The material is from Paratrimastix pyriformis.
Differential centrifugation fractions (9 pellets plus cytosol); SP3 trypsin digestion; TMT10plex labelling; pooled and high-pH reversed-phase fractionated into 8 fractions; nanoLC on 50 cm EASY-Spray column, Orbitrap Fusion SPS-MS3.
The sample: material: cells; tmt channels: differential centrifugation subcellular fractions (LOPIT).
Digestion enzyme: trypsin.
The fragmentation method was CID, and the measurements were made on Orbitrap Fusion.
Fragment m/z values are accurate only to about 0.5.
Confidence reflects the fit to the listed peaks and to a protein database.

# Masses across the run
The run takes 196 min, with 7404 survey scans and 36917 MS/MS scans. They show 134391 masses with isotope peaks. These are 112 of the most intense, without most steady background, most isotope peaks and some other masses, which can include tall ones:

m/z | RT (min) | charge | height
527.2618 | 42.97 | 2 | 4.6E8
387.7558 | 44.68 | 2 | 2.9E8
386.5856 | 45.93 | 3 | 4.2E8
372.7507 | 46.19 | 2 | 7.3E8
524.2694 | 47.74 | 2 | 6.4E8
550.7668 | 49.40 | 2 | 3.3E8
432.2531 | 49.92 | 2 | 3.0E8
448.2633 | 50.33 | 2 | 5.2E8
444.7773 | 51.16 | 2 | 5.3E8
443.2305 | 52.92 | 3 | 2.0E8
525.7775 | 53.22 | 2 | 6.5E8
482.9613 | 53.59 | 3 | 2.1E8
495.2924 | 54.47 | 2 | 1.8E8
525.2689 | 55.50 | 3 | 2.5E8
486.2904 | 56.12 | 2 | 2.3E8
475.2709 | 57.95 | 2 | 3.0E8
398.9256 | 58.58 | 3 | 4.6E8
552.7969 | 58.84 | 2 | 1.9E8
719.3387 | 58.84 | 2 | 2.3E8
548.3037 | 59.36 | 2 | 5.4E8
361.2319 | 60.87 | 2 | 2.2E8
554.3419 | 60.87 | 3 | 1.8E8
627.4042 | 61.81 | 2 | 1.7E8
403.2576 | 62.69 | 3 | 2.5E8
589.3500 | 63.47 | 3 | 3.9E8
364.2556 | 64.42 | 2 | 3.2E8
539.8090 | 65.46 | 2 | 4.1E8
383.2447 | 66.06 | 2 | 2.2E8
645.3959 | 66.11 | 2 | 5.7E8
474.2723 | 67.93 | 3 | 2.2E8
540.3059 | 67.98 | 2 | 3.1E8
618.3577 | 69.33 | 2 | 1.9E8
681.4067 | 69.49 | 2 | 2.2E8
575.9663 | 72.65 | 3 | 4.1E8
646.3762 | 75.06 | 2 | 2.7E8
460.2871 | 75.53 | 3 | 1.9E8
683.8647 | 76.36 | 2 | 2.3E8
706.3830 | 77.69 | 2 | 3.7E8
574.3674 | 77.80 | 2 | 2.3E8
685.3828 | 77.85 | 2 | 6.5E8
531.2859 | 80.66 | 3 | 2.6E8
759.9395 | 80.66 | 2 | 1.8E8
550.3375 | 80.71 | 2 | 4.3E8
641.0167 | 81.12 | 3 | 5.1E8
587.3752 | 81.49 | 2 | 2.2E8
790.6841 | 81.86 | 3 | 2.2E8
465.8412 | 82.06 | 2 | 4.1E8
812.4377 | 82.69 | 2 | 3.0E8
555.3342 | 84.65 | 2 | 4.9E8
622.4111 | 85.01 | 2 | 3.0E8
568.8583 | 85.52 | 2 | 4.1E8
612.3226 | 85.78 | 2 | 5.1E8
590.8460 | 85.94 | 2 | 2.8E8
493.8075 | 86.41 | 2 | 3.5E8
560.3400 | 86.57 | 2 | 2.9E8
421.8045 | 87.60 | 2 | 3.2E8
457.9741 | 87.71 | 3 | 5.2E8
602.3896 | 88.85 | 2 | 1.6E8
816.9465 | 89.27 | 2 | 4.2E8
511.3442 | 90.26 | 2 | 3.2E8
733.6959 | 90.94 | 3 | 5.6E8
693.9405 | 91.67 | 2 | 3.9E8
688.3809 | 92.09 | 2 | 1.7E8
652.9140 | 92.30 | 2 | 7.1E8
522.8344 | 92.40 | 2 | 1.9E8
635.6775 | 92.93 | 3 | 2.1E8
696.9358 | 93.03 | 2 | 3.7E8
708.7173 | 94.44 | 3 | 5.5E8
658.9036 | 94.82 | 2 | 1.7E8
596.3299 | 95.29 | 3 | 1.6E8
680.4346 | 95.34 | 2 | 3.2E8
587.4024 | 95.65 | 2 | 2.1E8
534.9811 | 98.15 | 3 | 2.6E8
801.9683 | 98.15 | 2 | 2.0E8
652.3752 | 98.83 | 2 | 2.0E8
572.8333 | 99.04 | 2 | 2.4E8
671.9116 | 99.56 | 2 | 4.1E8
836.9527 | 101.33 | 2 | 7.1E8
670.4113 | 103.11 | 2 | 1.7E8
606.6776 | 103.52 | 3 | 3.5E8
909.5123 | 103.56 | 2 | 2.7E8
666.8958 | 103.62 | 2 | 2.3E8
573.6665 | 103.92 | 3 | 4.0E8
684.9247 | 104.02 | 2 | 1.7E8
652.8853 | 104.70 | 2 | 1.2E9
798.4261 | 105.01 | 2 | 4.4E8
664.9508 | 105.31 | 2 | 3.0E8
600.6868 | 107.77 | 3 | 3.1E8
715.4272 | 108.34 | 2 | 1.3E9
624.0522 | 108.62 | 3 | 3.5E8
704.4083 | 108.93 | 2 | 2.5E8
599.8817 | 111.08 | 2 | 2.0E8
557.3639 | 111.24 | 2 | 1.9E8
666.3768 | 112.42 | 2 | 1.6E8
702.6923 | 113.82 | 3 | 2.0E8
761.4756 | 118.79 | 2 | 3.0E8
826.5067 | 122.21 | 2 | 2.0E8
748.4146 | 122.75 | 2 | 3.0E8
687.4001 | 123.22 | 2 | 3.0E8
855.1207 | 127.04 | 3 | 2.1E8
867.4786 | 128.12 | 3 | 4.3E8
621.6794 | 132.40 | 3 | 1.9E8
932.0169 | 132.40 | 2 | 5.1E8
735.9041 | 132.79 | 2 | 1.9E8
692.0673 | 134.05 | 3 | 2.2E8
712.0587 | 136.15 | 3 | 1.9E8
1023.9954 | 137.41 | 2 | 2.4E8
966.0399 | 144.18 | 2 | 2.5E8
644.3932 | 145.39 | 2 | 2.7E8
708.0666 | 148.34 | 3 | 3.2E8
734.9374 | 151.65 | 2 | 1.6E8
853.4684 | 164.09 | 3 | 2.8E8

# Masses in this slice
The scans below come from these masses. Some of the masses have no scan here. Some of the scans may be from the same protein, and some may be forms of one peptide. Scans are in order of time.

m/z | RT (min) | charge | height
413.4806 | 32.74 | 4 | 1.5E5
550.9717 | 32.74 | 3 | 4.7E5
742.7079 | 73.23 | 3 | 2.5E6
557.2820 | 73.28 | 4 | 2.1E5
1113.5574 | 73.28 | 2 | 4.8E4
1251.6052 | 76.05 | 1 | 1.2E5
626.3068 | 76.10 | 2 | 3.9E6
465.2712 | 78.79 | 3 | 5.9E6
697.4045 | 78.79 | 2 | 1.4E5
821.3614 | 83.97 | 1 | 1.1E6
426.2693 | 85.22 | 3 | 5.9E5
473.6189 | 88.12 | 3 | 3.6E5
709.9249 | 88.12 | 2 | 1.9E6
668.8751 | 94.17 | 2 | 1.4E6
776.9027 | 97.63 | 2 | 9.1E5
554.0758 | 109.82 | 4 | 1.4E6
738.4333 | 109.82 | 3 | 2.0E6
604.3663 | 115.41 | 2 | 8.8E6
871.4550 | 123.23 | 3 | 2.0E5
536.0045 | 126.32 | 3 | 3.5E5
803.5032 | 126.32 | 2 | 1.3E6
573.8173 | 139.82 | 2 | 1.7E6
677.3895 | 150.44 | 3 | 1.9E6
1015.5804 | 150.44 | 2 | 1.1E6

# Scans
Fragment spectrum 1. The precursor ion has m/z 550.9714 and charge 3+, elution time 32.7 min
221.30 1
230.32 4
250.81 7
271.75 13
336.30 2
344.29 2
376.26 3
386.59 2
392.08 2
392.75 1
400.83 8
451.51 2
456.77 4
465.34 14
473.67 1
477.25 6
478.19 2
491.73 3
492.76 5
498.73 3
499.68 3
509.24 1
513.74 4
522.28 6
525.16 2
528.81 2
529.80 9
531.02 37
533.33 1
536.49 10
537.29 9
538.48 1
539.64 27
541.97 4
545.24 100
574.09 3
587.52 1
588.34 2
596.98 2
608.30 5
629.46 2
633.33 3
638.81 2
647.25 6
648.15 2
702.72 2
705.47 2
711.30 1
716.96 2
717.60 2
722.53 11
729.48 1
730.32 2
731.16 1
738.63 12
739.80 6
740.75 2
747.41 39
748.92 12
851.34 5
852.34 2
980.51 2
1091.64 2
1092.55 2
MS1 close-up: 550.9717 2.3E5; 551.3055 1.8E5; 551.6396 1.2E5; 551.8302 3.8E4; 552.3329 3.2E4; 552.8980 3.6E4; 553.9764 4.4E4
Putative peptide: (+229.16)-RREEENMTK(+229.16)
Match confidence: 99%
Source protein: Uncharacterized protein (PAPYR_1820, A0ABQ8US93)
Annotated peaks: 271.75 b2++, 376.26 y1, 400.83 b4++, 465.34 b5++, 477.25 y2, 478.19 y2 isotope, 522.28 b6++, 545.24 parent-H2O+++, 608.30 y3, 633.33 y8++, 722.53 y4, 851.34 y5, 852.34 y5 isotope, 980.51 y6

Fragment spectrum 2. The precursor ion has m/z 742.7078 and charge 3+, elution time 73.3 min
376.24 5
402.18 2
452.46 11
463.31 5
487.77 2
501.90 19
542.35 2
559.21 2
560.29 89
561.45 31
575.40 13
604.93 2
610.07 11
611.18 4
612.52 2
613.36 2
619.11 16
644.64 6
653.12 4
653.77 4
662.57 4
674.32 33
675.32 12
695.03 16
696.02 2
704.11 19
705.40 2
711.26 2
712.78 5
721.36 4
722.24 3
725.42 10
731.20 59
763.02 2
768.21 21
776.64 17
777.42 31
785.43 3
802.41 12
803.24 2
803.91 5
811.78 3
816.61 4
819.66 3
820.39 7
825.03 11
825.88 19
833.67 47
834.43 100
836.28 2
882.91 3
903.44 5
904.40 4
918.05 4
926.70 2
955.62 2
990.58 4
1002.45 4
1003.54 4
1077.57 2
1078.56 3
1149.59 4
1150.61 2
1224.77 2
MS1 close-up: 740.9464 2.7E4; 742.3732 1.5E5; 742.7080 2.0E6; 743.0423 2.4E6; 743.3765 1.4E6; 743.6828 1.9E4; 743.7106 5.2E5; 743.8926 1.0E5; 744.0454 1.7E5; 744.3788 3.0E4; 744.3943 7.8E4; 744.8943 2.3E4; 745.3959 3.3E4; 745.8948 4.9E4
Putative peptide: (+229.16)-DEHYEVFSSTQNPSK(+229.16)
Match confidence: 99%
Source protein: Xanthine dehydrogenase (PAPYR_7178, A0ABQ8UI25)
Annotated peaks: 376.24 y1, 452.46 y6++ or b5++, 463.31 y2, 501.90 b6++, 542.35 y3-H2O, 560.29 y3, 561.45 y3 isotope, 575.40 b7++, 619.11 b8++, 674.32 y4, 675.32 y4 isotope, 712.78 b10++, 768.21 b11-H2O++ or b11-NH3++, 776.64 b11++, 785.43 y5-NH3, 802.41 y5, 803.24 y5 isotope, 825.03 b12-H2O++, 833.67 b12++, 990.58 y7, 1002.45 b6, 1077.57 y8, 1149.59 b7, 1150.61 b7 isotope

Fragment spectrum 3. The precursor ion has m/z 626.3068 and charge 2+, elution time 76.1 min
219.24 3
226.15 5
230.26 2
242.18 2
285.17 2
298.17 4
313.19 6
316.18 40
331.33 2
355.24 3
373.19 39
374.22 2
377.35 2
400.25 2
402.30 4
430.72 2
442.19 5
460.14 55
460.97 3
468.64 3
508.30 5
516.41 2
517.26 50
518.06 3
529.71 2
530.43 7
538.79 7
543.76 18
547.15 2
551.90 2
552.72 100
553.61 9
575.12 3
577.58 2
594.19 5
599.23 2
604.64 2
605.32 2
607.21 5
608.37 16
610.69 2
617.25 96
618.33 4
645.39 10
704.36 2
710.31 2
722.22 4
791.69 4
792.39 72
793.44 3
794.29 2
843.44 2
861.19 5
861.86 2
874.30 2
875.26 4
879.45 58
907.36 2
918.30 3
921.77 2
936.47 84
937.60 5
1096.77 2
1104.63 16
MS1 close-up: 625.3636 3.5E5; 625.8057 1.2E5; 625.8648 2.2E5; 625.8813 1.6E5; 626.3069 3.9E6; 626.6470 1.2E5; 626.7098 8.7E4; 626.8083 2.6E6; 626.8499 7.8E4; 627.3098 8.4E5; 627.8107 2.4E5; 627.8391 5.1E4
Putative peptide: (+229.16)-TAQDFSGPAE
Match confidence: 99%
Source protein: Uncharacterized protein (PAPYR_6508, A0ABQ8UHC5)
Annotated peaks: 219.24 y2, 298.17 y3-H2O, 316.18 y3, 355.24 y4-H2O, 373.19 y4, 402.30 b2, 442.19 y5-H2O, 460.14 y5, 460.97 y5 isotope, 530.43 b3, 607.21 y6, 617.25 parent-H2O++, 645.39 b4, 722.22 y7, 792.39 b5, 793.44 b5 isotope, 879.45 b6, 936.47 b7, 937.60 b7 isotope, 1104.63 b9

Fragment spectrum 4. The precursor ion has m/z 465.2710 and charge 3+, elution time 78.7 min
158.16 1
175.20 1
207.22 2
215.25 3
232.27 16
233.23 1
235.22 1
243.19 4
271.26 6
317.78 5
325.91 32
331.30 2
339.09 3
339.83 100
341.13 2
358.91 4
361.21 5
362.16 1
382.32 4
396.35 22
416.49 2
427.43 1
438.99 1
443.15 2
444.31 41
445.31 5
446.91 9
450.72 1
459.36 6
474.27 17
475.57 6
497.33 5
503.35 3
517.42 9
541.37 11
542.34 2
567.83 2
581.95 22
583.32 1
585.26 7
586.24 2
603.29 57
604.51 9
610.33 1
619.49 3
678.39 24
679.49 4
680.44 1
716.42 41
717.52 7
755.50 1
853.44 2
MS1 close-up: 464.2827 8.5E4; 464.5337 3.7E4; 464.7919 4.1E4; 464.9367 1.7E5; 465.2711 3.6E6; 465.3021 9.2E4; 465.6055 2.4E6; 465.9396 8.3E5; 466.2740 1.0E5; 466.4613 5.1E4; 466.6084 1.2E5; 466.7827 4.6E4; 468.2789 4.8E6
Putative peptide: (+229.16)-TIPHIEIEGR
Match confidence: 99%
Source protein: Xanthine dehydrogenase (PAPYR_7178, A0ABQ8UI25)
Annotated peaks: 232.27 y2, 339.83 b4++, 358.91 y6++, 361.21 y3, 362.16 y3 isotope, 396.35 b5++, 444.31 b2, 445.31 b2 isotope, 459.36 parent-H2O+++, 474.27 y4, 517.42 b7++, 541.37 b3, 542.34 b3 isotope, 581.95 b8++, 585.26 y5-H2O, 586.24 y5-H2O isotope, 603.29 y5, 678.39 b4, 679.49 b4 isotope, 716.42 y6, 717.52 y6 isotope, 853.44 y7

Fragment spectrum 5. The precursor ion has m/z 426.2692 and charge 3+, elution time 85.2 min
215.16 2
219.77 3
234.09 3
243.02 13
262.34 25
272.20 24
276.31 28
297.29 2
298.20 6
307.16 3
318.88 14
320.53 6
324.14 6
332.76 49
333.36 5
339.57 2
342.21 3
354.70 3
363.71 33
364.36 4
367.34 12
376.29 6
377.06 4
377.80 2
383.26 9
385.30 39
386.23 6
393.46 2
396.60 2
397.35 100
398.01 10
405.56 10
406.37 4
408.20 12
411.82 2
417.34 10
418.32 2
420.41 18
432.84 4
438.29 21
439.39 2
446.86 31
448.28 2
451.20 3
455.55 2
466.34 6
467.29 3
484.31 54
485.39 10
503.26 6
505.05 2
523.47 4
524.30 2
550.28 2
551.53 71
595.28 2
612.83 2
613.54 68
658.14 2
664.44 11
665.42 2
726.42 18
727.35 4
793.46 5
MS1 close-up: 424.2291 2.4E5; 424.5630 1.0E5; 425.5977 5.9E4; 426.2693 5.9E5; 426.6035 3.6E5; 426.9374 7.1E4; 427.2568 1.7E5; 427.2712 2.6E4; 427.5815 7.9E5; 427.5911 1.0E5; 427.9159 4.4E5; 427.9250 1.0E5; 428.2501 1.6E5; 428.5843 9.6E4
Putative peptide: (+229.16)-HALLEVLPR
Match confidence: 99%
Source protein: Xanthine dehydrogenase (PAPYR_7178, A0ABQ8UI25)
Annotated peaks: 243.02 y4++, 272.20 y2, 276.31 b3++, 332.76 b4++, 363.71 y6++, 367.34 b1, 385.30 y3, 386.23 y3 isotope, 397.35 b5++, 438.29 b2, 439.39 b2 isotope, 446.86 b6++, 484.31 y4, 485.39 y4 isotope, 523.47 a3, 551.53 b3 or b8++, 613.54 y5, 664.44 b4, 665.42 b4 isotope, 726.42 y6, 727.35 y6 isotope, 793.46 b5

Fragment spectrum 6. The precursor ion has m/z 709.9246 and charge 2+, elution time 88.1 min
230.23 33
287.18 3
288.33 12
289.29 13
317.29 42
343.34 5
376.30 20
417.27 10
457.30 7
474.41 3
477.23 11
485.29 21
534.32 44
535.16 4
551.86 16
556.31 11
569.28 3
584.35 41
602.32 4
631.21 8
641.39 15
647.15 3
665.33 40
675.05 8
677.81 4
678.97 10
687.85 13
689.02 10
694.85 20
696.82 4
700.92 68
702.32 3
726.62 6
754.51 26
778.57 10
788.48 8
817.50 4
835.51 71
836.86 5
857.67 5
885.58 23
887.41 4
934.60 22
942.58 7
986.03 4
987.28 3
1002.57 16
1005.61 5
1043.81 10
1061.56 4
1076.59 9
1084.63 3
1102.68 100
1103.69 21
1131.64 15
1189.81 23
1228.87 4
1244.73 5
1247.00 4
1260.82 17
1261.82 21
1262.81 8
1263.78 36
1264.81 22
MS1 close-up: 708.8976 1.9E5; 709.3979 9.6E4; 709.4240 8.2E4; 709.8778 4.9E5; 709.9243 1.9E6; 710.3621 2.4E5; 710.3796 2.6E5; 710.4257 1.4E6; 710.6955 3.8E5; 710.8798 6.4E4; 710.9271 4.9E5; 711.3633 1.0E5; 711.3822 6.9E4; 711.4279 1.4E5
Putative peptide: (+229.16)-SPAVGLMGTK(+229.16)
Match confidence: 99%
Source protein: Xanthine dehydrogenase (PAPYR_7178, A0ABQ8UI25)
Annotated peaks: 289.29 a1, 317.29 b1, 376.30 y1, 457.30 a3, 477.23 y2, 485.29 b3, 534.32 y3, 535.16 y3 isotope, 551.86 y9++, 556.31 a4, 584.35 b4, 641.39 b5, 665.33 y4, 700.92 parent-H2O++, 754.51 b6, 778.57 y5, 817.50 y6-H2O, 835.51 y6, 885.58 b7, 934.60 y7, 942.58 b8, 1005.61 y8, 1084.63 y9-H2O, 1102.68 y9, 1103.69 y9 isotope

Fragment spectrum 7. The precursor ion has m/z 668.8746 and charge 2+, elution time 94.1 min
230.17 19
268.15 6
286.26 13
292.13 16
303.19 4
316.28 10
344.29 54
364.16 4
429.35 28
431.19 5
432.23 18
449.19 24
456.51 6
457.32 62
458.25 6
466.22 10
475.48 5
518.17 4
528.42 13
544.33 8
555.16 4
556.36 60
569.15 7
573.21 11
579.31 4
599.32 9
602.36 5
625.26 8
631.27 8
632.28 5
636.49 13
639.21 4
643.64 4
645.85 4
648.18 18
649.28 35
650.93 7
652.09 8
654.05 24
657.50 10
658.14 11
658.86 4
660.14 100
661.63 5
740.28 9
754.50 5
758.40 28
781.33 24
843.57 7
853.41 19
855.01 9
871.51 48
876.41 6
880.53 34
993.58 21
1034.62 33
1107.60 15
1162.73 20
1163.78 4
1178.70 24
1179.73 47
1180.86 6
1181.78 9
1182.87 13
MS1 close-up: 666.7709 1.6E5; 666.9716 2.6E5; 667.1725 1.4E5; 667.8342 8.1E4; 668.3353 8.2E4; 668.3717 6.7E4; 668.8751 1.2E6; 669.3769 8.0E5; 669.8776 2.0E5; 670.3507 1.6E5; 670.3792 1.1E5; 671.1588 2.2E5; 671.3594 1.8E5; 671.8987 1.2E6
Putative peptide: (+229.16)-NLVDSLYQR
Match confidence: 99%
Source protein: Uncharacterized protein (PAPYR_1820, A0ABQ8US93)
Annotated peaks: 286.26 y2-NH3, 303.19 y2, 316.28 a1, 344.29 b1, 429.35 a2, 449.19 y3-NH3, 457.32 b2, 458.25 b2 isotope, 466.22 y3, 528.42 a3, 556.36 b3, 579.31 y4, 660.14 parent-H2O++, 758.40 b5, 781.33 y6, 843.57 a6, 871.51 b6, 880.53 y7, 993.58 y8, 1034.62 b7, 1162.73 b8, 1163.78 b8 isotope

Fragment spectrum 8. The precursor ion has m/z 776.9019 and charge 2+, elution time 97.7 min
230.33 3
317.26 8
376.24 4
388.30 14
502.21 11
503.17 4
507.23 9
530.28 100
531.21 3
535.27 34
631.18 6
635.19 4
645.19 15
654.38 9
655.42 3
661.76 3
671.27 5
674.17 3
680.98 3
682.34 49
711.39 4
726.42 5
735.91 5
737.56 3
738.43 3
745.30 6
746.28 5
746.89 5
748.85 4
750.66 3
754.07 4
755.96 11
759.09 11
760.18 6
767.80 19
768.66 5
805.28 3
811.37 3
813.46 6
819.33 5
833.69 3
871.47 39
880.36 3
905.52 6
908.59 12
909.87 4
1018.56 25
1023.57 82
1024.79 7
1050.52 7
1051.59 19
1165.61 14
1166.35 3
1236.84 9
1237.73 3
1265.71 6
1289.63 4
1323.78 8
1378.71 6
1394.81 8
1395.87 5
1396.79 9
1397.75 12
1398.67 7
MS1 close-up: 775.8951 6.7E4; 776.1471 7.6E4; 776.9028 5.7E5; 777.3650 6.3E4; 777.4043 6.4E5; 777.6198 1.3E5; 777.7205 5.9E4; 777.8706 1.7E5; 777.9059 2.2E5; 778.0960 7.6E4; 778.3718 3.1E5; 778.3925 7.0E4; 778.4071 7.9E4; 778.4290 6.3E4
Putative peptide: (+229.16)-SAFFPEDGGQLR
Match confidence: 99%
Source protein: Alanyl-tRNA editing protein Aarsd1 (PAPYR_916, A0ABQ8UTY7)
Annotated peaks: 317.26 b1, 388.30 b2, 507.23 a3, 530.28 y5, 531.21 y5 isotope, 535.27 b3, 645.19 y6, 654.38 a4, 682.34 b4, 767.80 parent-H2O++, 871.47 y8, 908.59 b6, 1018.56 y9, 1023.57 b7, 1165.61 y10, 1236.84 y11, 1265.71 b10, 1378.71 b11

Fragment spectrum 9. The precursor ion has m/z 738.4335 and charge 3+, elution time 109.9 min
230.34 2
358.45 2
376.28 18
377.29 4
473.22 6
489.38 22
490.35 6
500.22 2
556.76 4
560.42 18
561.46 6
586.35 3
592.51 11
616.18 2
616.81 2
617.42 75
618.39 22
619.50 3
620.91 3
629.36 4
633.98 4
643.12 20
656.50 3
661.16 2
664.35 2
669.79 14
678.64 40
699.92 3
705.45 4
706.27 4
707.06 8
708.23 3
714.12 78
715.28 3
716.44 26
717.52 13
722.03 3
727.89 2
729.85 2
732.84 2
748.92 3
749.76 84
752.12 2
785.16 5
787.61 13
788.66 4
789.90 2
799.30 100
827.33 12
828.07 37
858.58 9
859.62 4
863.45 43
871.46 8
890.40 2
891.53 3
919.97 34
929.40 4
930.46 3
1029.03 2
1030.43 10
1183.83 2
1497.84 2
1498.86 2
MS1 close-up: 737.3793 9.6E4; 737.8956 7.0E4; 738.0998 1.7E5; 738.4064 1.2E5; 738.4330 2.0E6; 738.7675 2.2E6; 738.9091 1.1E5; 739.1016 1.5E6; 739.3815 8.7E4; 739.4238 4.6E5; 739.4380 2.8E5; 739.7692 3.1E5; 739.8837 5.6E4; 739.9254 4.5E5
Putative peptide: (+229.16)-QDRPC(+57.02)ILATAAAVGALK(+229.16)
Match confidence: 99%
Source protein: Xanthine dehydrogenase (PAPYR_7178, A0ABQ8UI25)
Annotated peaks: 376.28 y1, 377.29 y1 isotope, 473.22 b2, 489.38 y2, 490.35 y2 isotope, 556.76 b7++, 560.42 y3, 561.46 y3 isotope, 592.51 b8++, 617.42 y4, 618.39 y4 isotope, 629.36 b3, 633.98 b9-H2O++, 643.12 b9++, 669.79 b10-H2O++ or b10-NH3++, 678.64 b10++, 714.12 b11++, 716.44 y5, 717.52 y5 isotope, 749.76 b12++, 787.61 y6, 788.66 y6 isotope, 799.30 b13++, 827.33 b14++, 858.58 y7, 859.62 y7 isotope, 863.45 b15++, 919.97 b16++, 1497.84 b12, 1498.86 b12 isotope

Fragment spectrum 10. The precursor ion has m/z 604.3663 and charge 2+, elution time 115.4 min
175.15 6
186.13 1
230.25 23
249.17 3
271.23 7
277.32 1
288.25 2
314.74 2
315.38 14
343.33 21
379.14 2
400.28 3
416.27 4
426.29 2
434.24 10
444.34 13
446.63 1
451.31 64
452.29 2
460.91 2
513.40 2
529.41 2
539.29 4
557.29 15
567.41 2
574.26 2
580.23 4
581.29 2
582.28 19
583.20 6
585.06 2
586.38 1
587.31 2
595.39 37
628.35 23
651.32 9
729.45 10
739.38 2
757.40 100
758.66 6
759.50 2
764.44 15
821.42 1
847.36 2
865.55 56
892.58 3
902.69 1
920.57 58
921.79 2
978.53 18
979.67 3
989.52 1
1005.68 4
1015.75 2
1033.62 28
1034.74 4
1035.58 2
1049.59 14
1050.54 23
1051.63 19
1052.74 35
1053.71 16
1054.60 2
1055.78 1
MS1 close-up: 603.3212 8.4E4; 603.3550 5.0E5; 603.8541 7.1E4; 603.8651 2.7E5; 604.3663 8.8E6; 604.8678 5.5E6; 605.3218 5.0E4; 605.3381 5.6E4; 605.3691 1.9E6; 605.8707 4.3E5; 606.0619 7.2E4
Putative peptide: (+229.16)-LTLAEYLR
Match confidence: 99%
Source protein: Xanthine dehydrogenase (PAPYR_7178, A0ABQ8UI25)
Annotated peaks: 175.15 y1, 271.23 y2-NH3, 288.25 y2, 315.38 a1, 343.33 b1, 416.27 a2, 434.24 y3-NH3, 444.34 b2, 451.31 y3, 452.29 y3 isotope, 529.41 a3, 539.29 b3-H2O, 557.29 b3, 580.23 y4, 581.29 y4 isotope, 595.39 parent-H2O++, 628.35 b4, 651.32 y5, 729.45 a5, 739.38 b5-H2O, 757.40 b5, 764.44 y6, 865.55 y7, 892.58 a6, 920.57 b6, 1005.68 a7, 1033.62 b7, 1034.74 b7 isotope

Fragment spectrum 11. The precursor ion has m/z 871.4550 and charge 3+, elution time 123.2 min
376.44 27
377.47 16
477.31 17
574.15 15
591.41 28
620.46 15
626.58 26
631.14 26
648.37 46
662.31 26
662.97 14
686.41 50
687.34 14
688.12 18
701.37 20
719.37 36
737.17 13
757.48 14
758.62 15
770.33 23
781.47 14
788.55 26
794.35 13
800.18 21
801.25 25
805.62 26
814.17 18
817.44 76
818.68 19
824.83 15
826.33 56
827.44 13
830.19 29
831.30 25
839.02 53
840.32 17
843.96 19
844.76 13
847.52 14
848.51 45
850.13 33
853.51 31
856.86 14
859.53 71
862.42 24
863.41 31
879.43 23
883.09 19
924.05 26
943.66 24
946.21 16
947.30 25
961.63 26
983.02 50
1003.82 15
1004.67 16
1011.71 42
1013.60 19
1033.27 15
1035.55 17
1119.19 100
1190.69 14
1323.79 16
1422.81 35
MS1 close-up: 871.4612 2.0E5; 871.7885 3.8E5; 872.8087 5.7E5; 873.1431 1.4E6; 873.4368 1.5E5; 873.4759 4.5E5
Putative peptide: (+229.16)-FPLVSC(+57.02)DGM(+15.99)AVQTIEAGNTK(+229.16)
Match confidence: 99%
Source protein: Xanthine dehydrogenase (PAPYR_7178, A0ABQ8UI25)
Annotated peaks: 376.44 y1, 477.31 y2, 591.41 y3, 648.37 y4, 662.31 b10++, 686.41 b4, 687.34 b4 isotope, 701.37 y5-H2O, 719.37 y5, 817.44 b13-H2O++, 826.33 b13++, 840.32 y14++, 848.51 y6, 883.09 b14++, 943.66 y7-H2O, 961.63 y7, 983.02 b16++, 1011.71 b17++, 1013.60 y17++, 1190.69 y9, 1323.79 b10, 1422.81 b11

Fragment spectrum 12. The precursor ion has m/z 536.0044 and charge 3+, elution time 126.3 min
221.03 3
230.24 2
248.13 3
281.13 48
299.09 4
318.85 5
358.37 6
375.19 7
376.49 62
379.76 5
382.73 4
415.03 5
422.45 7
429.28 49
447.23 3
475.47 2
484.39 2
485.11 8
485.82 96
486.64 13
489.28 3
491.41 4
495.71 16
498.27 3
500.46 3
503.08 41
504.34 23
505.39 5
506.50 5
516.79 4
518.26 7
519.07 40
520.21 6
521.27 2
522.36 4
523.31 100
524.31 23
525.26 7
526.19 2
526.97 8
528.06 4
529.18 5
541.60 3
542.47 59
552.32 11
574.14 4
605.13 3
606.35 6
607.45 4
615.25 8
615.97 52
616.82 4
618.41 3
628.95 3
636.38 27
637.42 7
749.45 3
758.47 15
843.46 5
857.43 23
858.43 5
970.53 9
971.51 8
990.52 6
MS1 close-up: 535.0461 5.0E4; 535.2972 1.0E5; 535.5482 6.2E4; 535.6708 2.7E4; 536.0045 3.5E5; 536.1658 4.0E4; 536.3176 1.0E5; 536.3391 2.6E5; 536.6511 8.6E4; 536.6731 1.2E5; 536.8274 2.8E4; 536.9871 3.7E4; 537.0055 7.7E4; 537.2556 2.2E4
Putative peptide: (+229.16)-LAESQVLLFK(+229.16)
Match confidence: 99%
Source protein: Phospholipid-transporting ATPase (PAPYR_2665, A0ABQ8URX3)
Annotated peaks: 379.76 b5++, 429.28 b6++, 485.82 b7++, 523.31 y2, 524.31 y2 isotope, 542.47 b8++, 615.97 b9++, 618.41 y3-H2O, 636.38 y3, 637.42 y3 isotope, 749.45 y4, 758.47 b5, 857.43 b6, 858.43 b6 isotope, 970.53 b7

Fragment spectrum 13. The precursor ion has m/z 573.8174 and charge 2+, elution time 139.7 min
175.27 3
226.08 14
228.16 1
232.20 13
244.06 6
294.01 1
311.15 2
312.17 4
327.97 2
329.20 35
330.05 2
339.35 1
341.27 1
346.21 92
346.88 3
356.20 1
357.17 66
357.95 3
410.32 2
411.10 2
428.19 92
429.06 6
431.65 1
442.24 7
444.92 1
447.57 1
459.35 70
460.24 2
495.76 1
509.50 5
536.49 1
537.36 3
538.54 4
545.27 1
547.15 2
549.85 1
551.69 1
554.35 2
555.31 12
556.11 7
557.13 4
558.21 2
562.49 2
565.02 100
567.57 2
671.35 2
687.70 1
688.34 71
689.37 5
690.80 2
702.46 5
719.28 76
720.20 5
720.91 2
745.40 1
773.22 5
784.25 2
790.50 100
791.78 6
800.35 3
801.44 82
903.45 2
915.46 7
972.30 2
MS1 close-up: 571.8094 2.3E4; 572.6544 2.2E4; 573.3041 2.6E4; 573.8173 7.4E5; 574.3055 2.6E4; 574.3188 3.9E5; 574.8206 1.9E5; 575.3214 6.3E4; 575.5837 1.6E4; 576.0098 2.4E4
Putative peptide: (+42.01)-SNIAFLLNGR
Match confidence: 99%
Source protein: Xanthine dehydrogenase (PAPYR_7178, A0ABQ8UI25)
Annotated peaks: 226.08 b2-H2O, 232.20 y2, 244.06 b2, 329.20 a3, 346.21 y3, 357.17 b3, 410.32 b4-H2O, 411.10 b4-NH3, 428.19 b4, 429.06 b4 isotope, 442.24 y4-NH3, 459.35 y4, 460.24 y4 isotope, 509.50 y9++, 555.31 y5-NH3, 565.02 parent-H2O++, 688.34 b6, 689.37 b6 isotope, 702.46 y6-NH3, 719.28 y6, 720.20 y6 isotope, 790.50 y7, 801.44 b7, 903.45 y8, 915.46 b8

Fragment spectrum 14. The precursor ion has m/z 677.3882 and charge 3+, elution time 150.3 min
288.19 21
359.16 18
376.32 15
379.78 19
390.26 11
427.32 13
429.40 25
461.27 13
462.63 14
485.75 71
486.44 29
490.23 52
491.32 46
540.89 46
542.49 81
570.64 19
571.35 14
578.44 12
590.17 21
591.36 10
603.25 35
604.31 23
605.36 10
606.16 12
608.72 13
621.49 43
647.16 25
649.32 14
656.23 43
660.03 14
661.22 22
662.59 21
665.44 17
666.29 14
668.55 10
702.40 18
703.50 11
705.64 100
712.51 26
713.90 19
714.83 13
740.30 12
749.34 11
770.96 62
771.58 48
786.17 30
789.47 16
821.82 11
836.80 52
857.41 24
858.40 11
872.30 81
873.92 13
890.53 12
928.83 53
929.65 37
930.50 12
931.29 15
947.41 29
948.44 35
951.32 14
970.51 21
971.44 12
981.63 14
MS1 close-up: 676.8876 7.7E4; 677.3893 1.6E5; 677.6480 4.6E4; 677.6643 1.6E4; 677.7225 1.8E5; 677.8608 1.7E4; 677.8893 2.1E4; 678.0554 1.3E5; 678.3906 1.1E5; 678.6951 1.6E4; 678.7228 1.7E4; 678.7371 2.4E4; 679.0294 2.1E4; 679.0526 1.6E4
Putative peptide: (+229.16)-SSGEAPVLLGTSVLMAIR
Match confidence: 99%
Source protein: Xanthine dehydrogenase (PAPYR_7178, A0ABQ8UI25)
Annotated peaks: 288.19 y2, 359.16 y3, 490.23 y4, 542.49 b9++, 570.64 b10++, 590.17 b4, 591.36 b4 isotope, 603.25 y5, 621.49 b11++, 661.22 b5, 702.40 y6, 740.30 b6-H2O, 770.96 b14++, 789.47 y7, 836.80 b15++, 857.41 b7 or y17++, 872.30 b16++, 890.53 y8, 928.83 b17++, 947.41 y9, 970.51 b8, 971.44 b8 isotope

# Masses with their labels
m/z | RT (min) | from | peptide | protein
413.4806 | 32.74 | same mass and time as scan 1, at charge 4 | (+229.16)-RREEENMTK(+229.16) | Uncharacterized protein (A0ABQ8US93)
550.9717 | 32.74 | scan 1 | (+229.16)-RREEENMTK(+229.16) | Uncharacterized protein (A0ABQ8US93)
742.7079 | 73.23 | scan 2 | (+229.16)-DEHYEVFSSTQNPSK(+229.16) | Xanthine dehydrogenase (A0ABQ8UI25)
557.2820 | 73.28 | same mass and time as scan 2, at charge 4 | (+229.16)-DEHYEVFSSTQNPSK(+229.16) | Xanthine dehydrogenase (A0ABQ8UI25)
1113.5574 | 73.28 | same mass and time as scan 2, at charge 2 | (+229.16)-DEHYEVFSSTQNPSK(+229.16) | Xanthine dehydrogenase (A0ABQ8UI25)
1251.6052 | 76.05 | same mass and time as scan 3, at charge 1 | (+229.16)-TAQDFSGPAE | Uncharacterized protein (A0ABQ8UHC5)
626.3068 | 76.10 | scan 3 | (+229.16)-TAQDFSGPAE | Uncharacterized protein (A0ABQ8UHC5)
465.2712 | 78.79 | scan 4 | (+229.16)-TIPHIEIEGR | Xanthine dehydrogenase (A0ABQ8UI25)
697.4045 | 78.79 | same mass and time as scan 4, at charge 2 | (+229.16)-TIPHIEIEGR | Xanthine dehydrogenase (A0ABQ8UI25)
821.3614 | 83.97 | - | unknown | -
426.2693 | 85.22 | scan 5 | (+229.16)-HALLEVLPR | Xanthine dehydrogenase (A0ABQ8UI25)
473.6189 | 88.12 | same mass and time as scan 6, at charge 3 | (+229.16)-SPAVGLMGTK(+229.16) | Xanthine dehydrogenase (A0ABQ8UI25)
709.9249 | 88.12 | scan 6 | (+229.16)-SPAVGLMGTK(+229.16) | Xanthine dehydrogenase (A0ABQ8UI25)
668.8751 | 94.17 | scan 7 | (+229.16)-NLVDSLYQR | Uncharacterized protein (A0ABQ8US93)
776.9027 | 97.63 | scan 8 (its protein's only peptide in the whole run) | (+229.16)-SAFFPEDGGQLR | Alanyl-tRNA editing protein Aarsd1 (A0ABQ8UTY7) (rests on one peptide)
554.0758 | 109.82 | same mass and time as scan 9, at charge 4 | (+229.16)-QDRPC(+57.02)ILATAAAVGALK(+229.16) | Xanthine dehydrogenase (A0ABQ8UI25)
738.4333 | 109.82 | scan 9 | (+229.16)-QDRPC(+57.02)ILATAAAVGALK(+229.16) | Xanthine dehydrogenase (A0ABQ8UI25)
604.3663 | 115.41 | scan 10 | (+229.16)-LTLAEYLR | Xanthine dehydrogenase (A0ABQ8UI25)
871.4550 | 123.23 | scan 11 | (+229.16)-FPLVSC(+57.02)DGM(+15.99)AVQTIEAGNTK(+229.16) | Xanthine dehydrogenase (A0ABQ8UI25)
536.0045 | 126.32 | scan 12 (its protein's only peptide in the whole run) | (+229.16)-LAESQVLLFK(+229.16) | Phospholipid-transporting ATPase (A0ABQ8URX3) (rests on one peptide)
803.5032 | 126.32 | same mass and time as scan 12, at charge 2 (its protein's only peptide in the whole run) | (+229.16)-LAESQVLLFK(+229.16) | Phospholipid-transporting ATPase (A0ABQ8URX3) (rests on one peptide)
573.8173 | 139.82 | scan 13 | (+42.01)-SNIAFLLNGR | Xanthine dehydrogenase (A0ABQ8UI25)
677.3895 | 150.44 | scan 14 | (+229.16)-SSGEAPVLLGTSVLMAIR | Xanthine dehydrogenase (A0ABQ8UI25)
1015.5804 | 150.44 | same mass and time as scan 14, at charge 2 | (+229.16)-SSGEAPVLLGTSVLMAIR | Xanthine dehydrogenase (A0ABQ8UI25)

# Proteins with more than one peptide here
- Scans 1 and 7: 2 peptides of Uncharacterized protein (PAPYR_1820, A0ABQ8US93). These scans cover residues 159-167 and 199-207 of its 234 residues.
- Scans 2, 4, 5, 6, 9, 10, 11, 13 and 14: 9 peptides of Xanthine dehydrogenase (PAPYR_7178, A0ABQ8UI25). These scans cover residues 2-11, 22-39, 72-91, 240-248, 712-726, 757-773, 845-854 and 1231-1248 of its 1290 residues.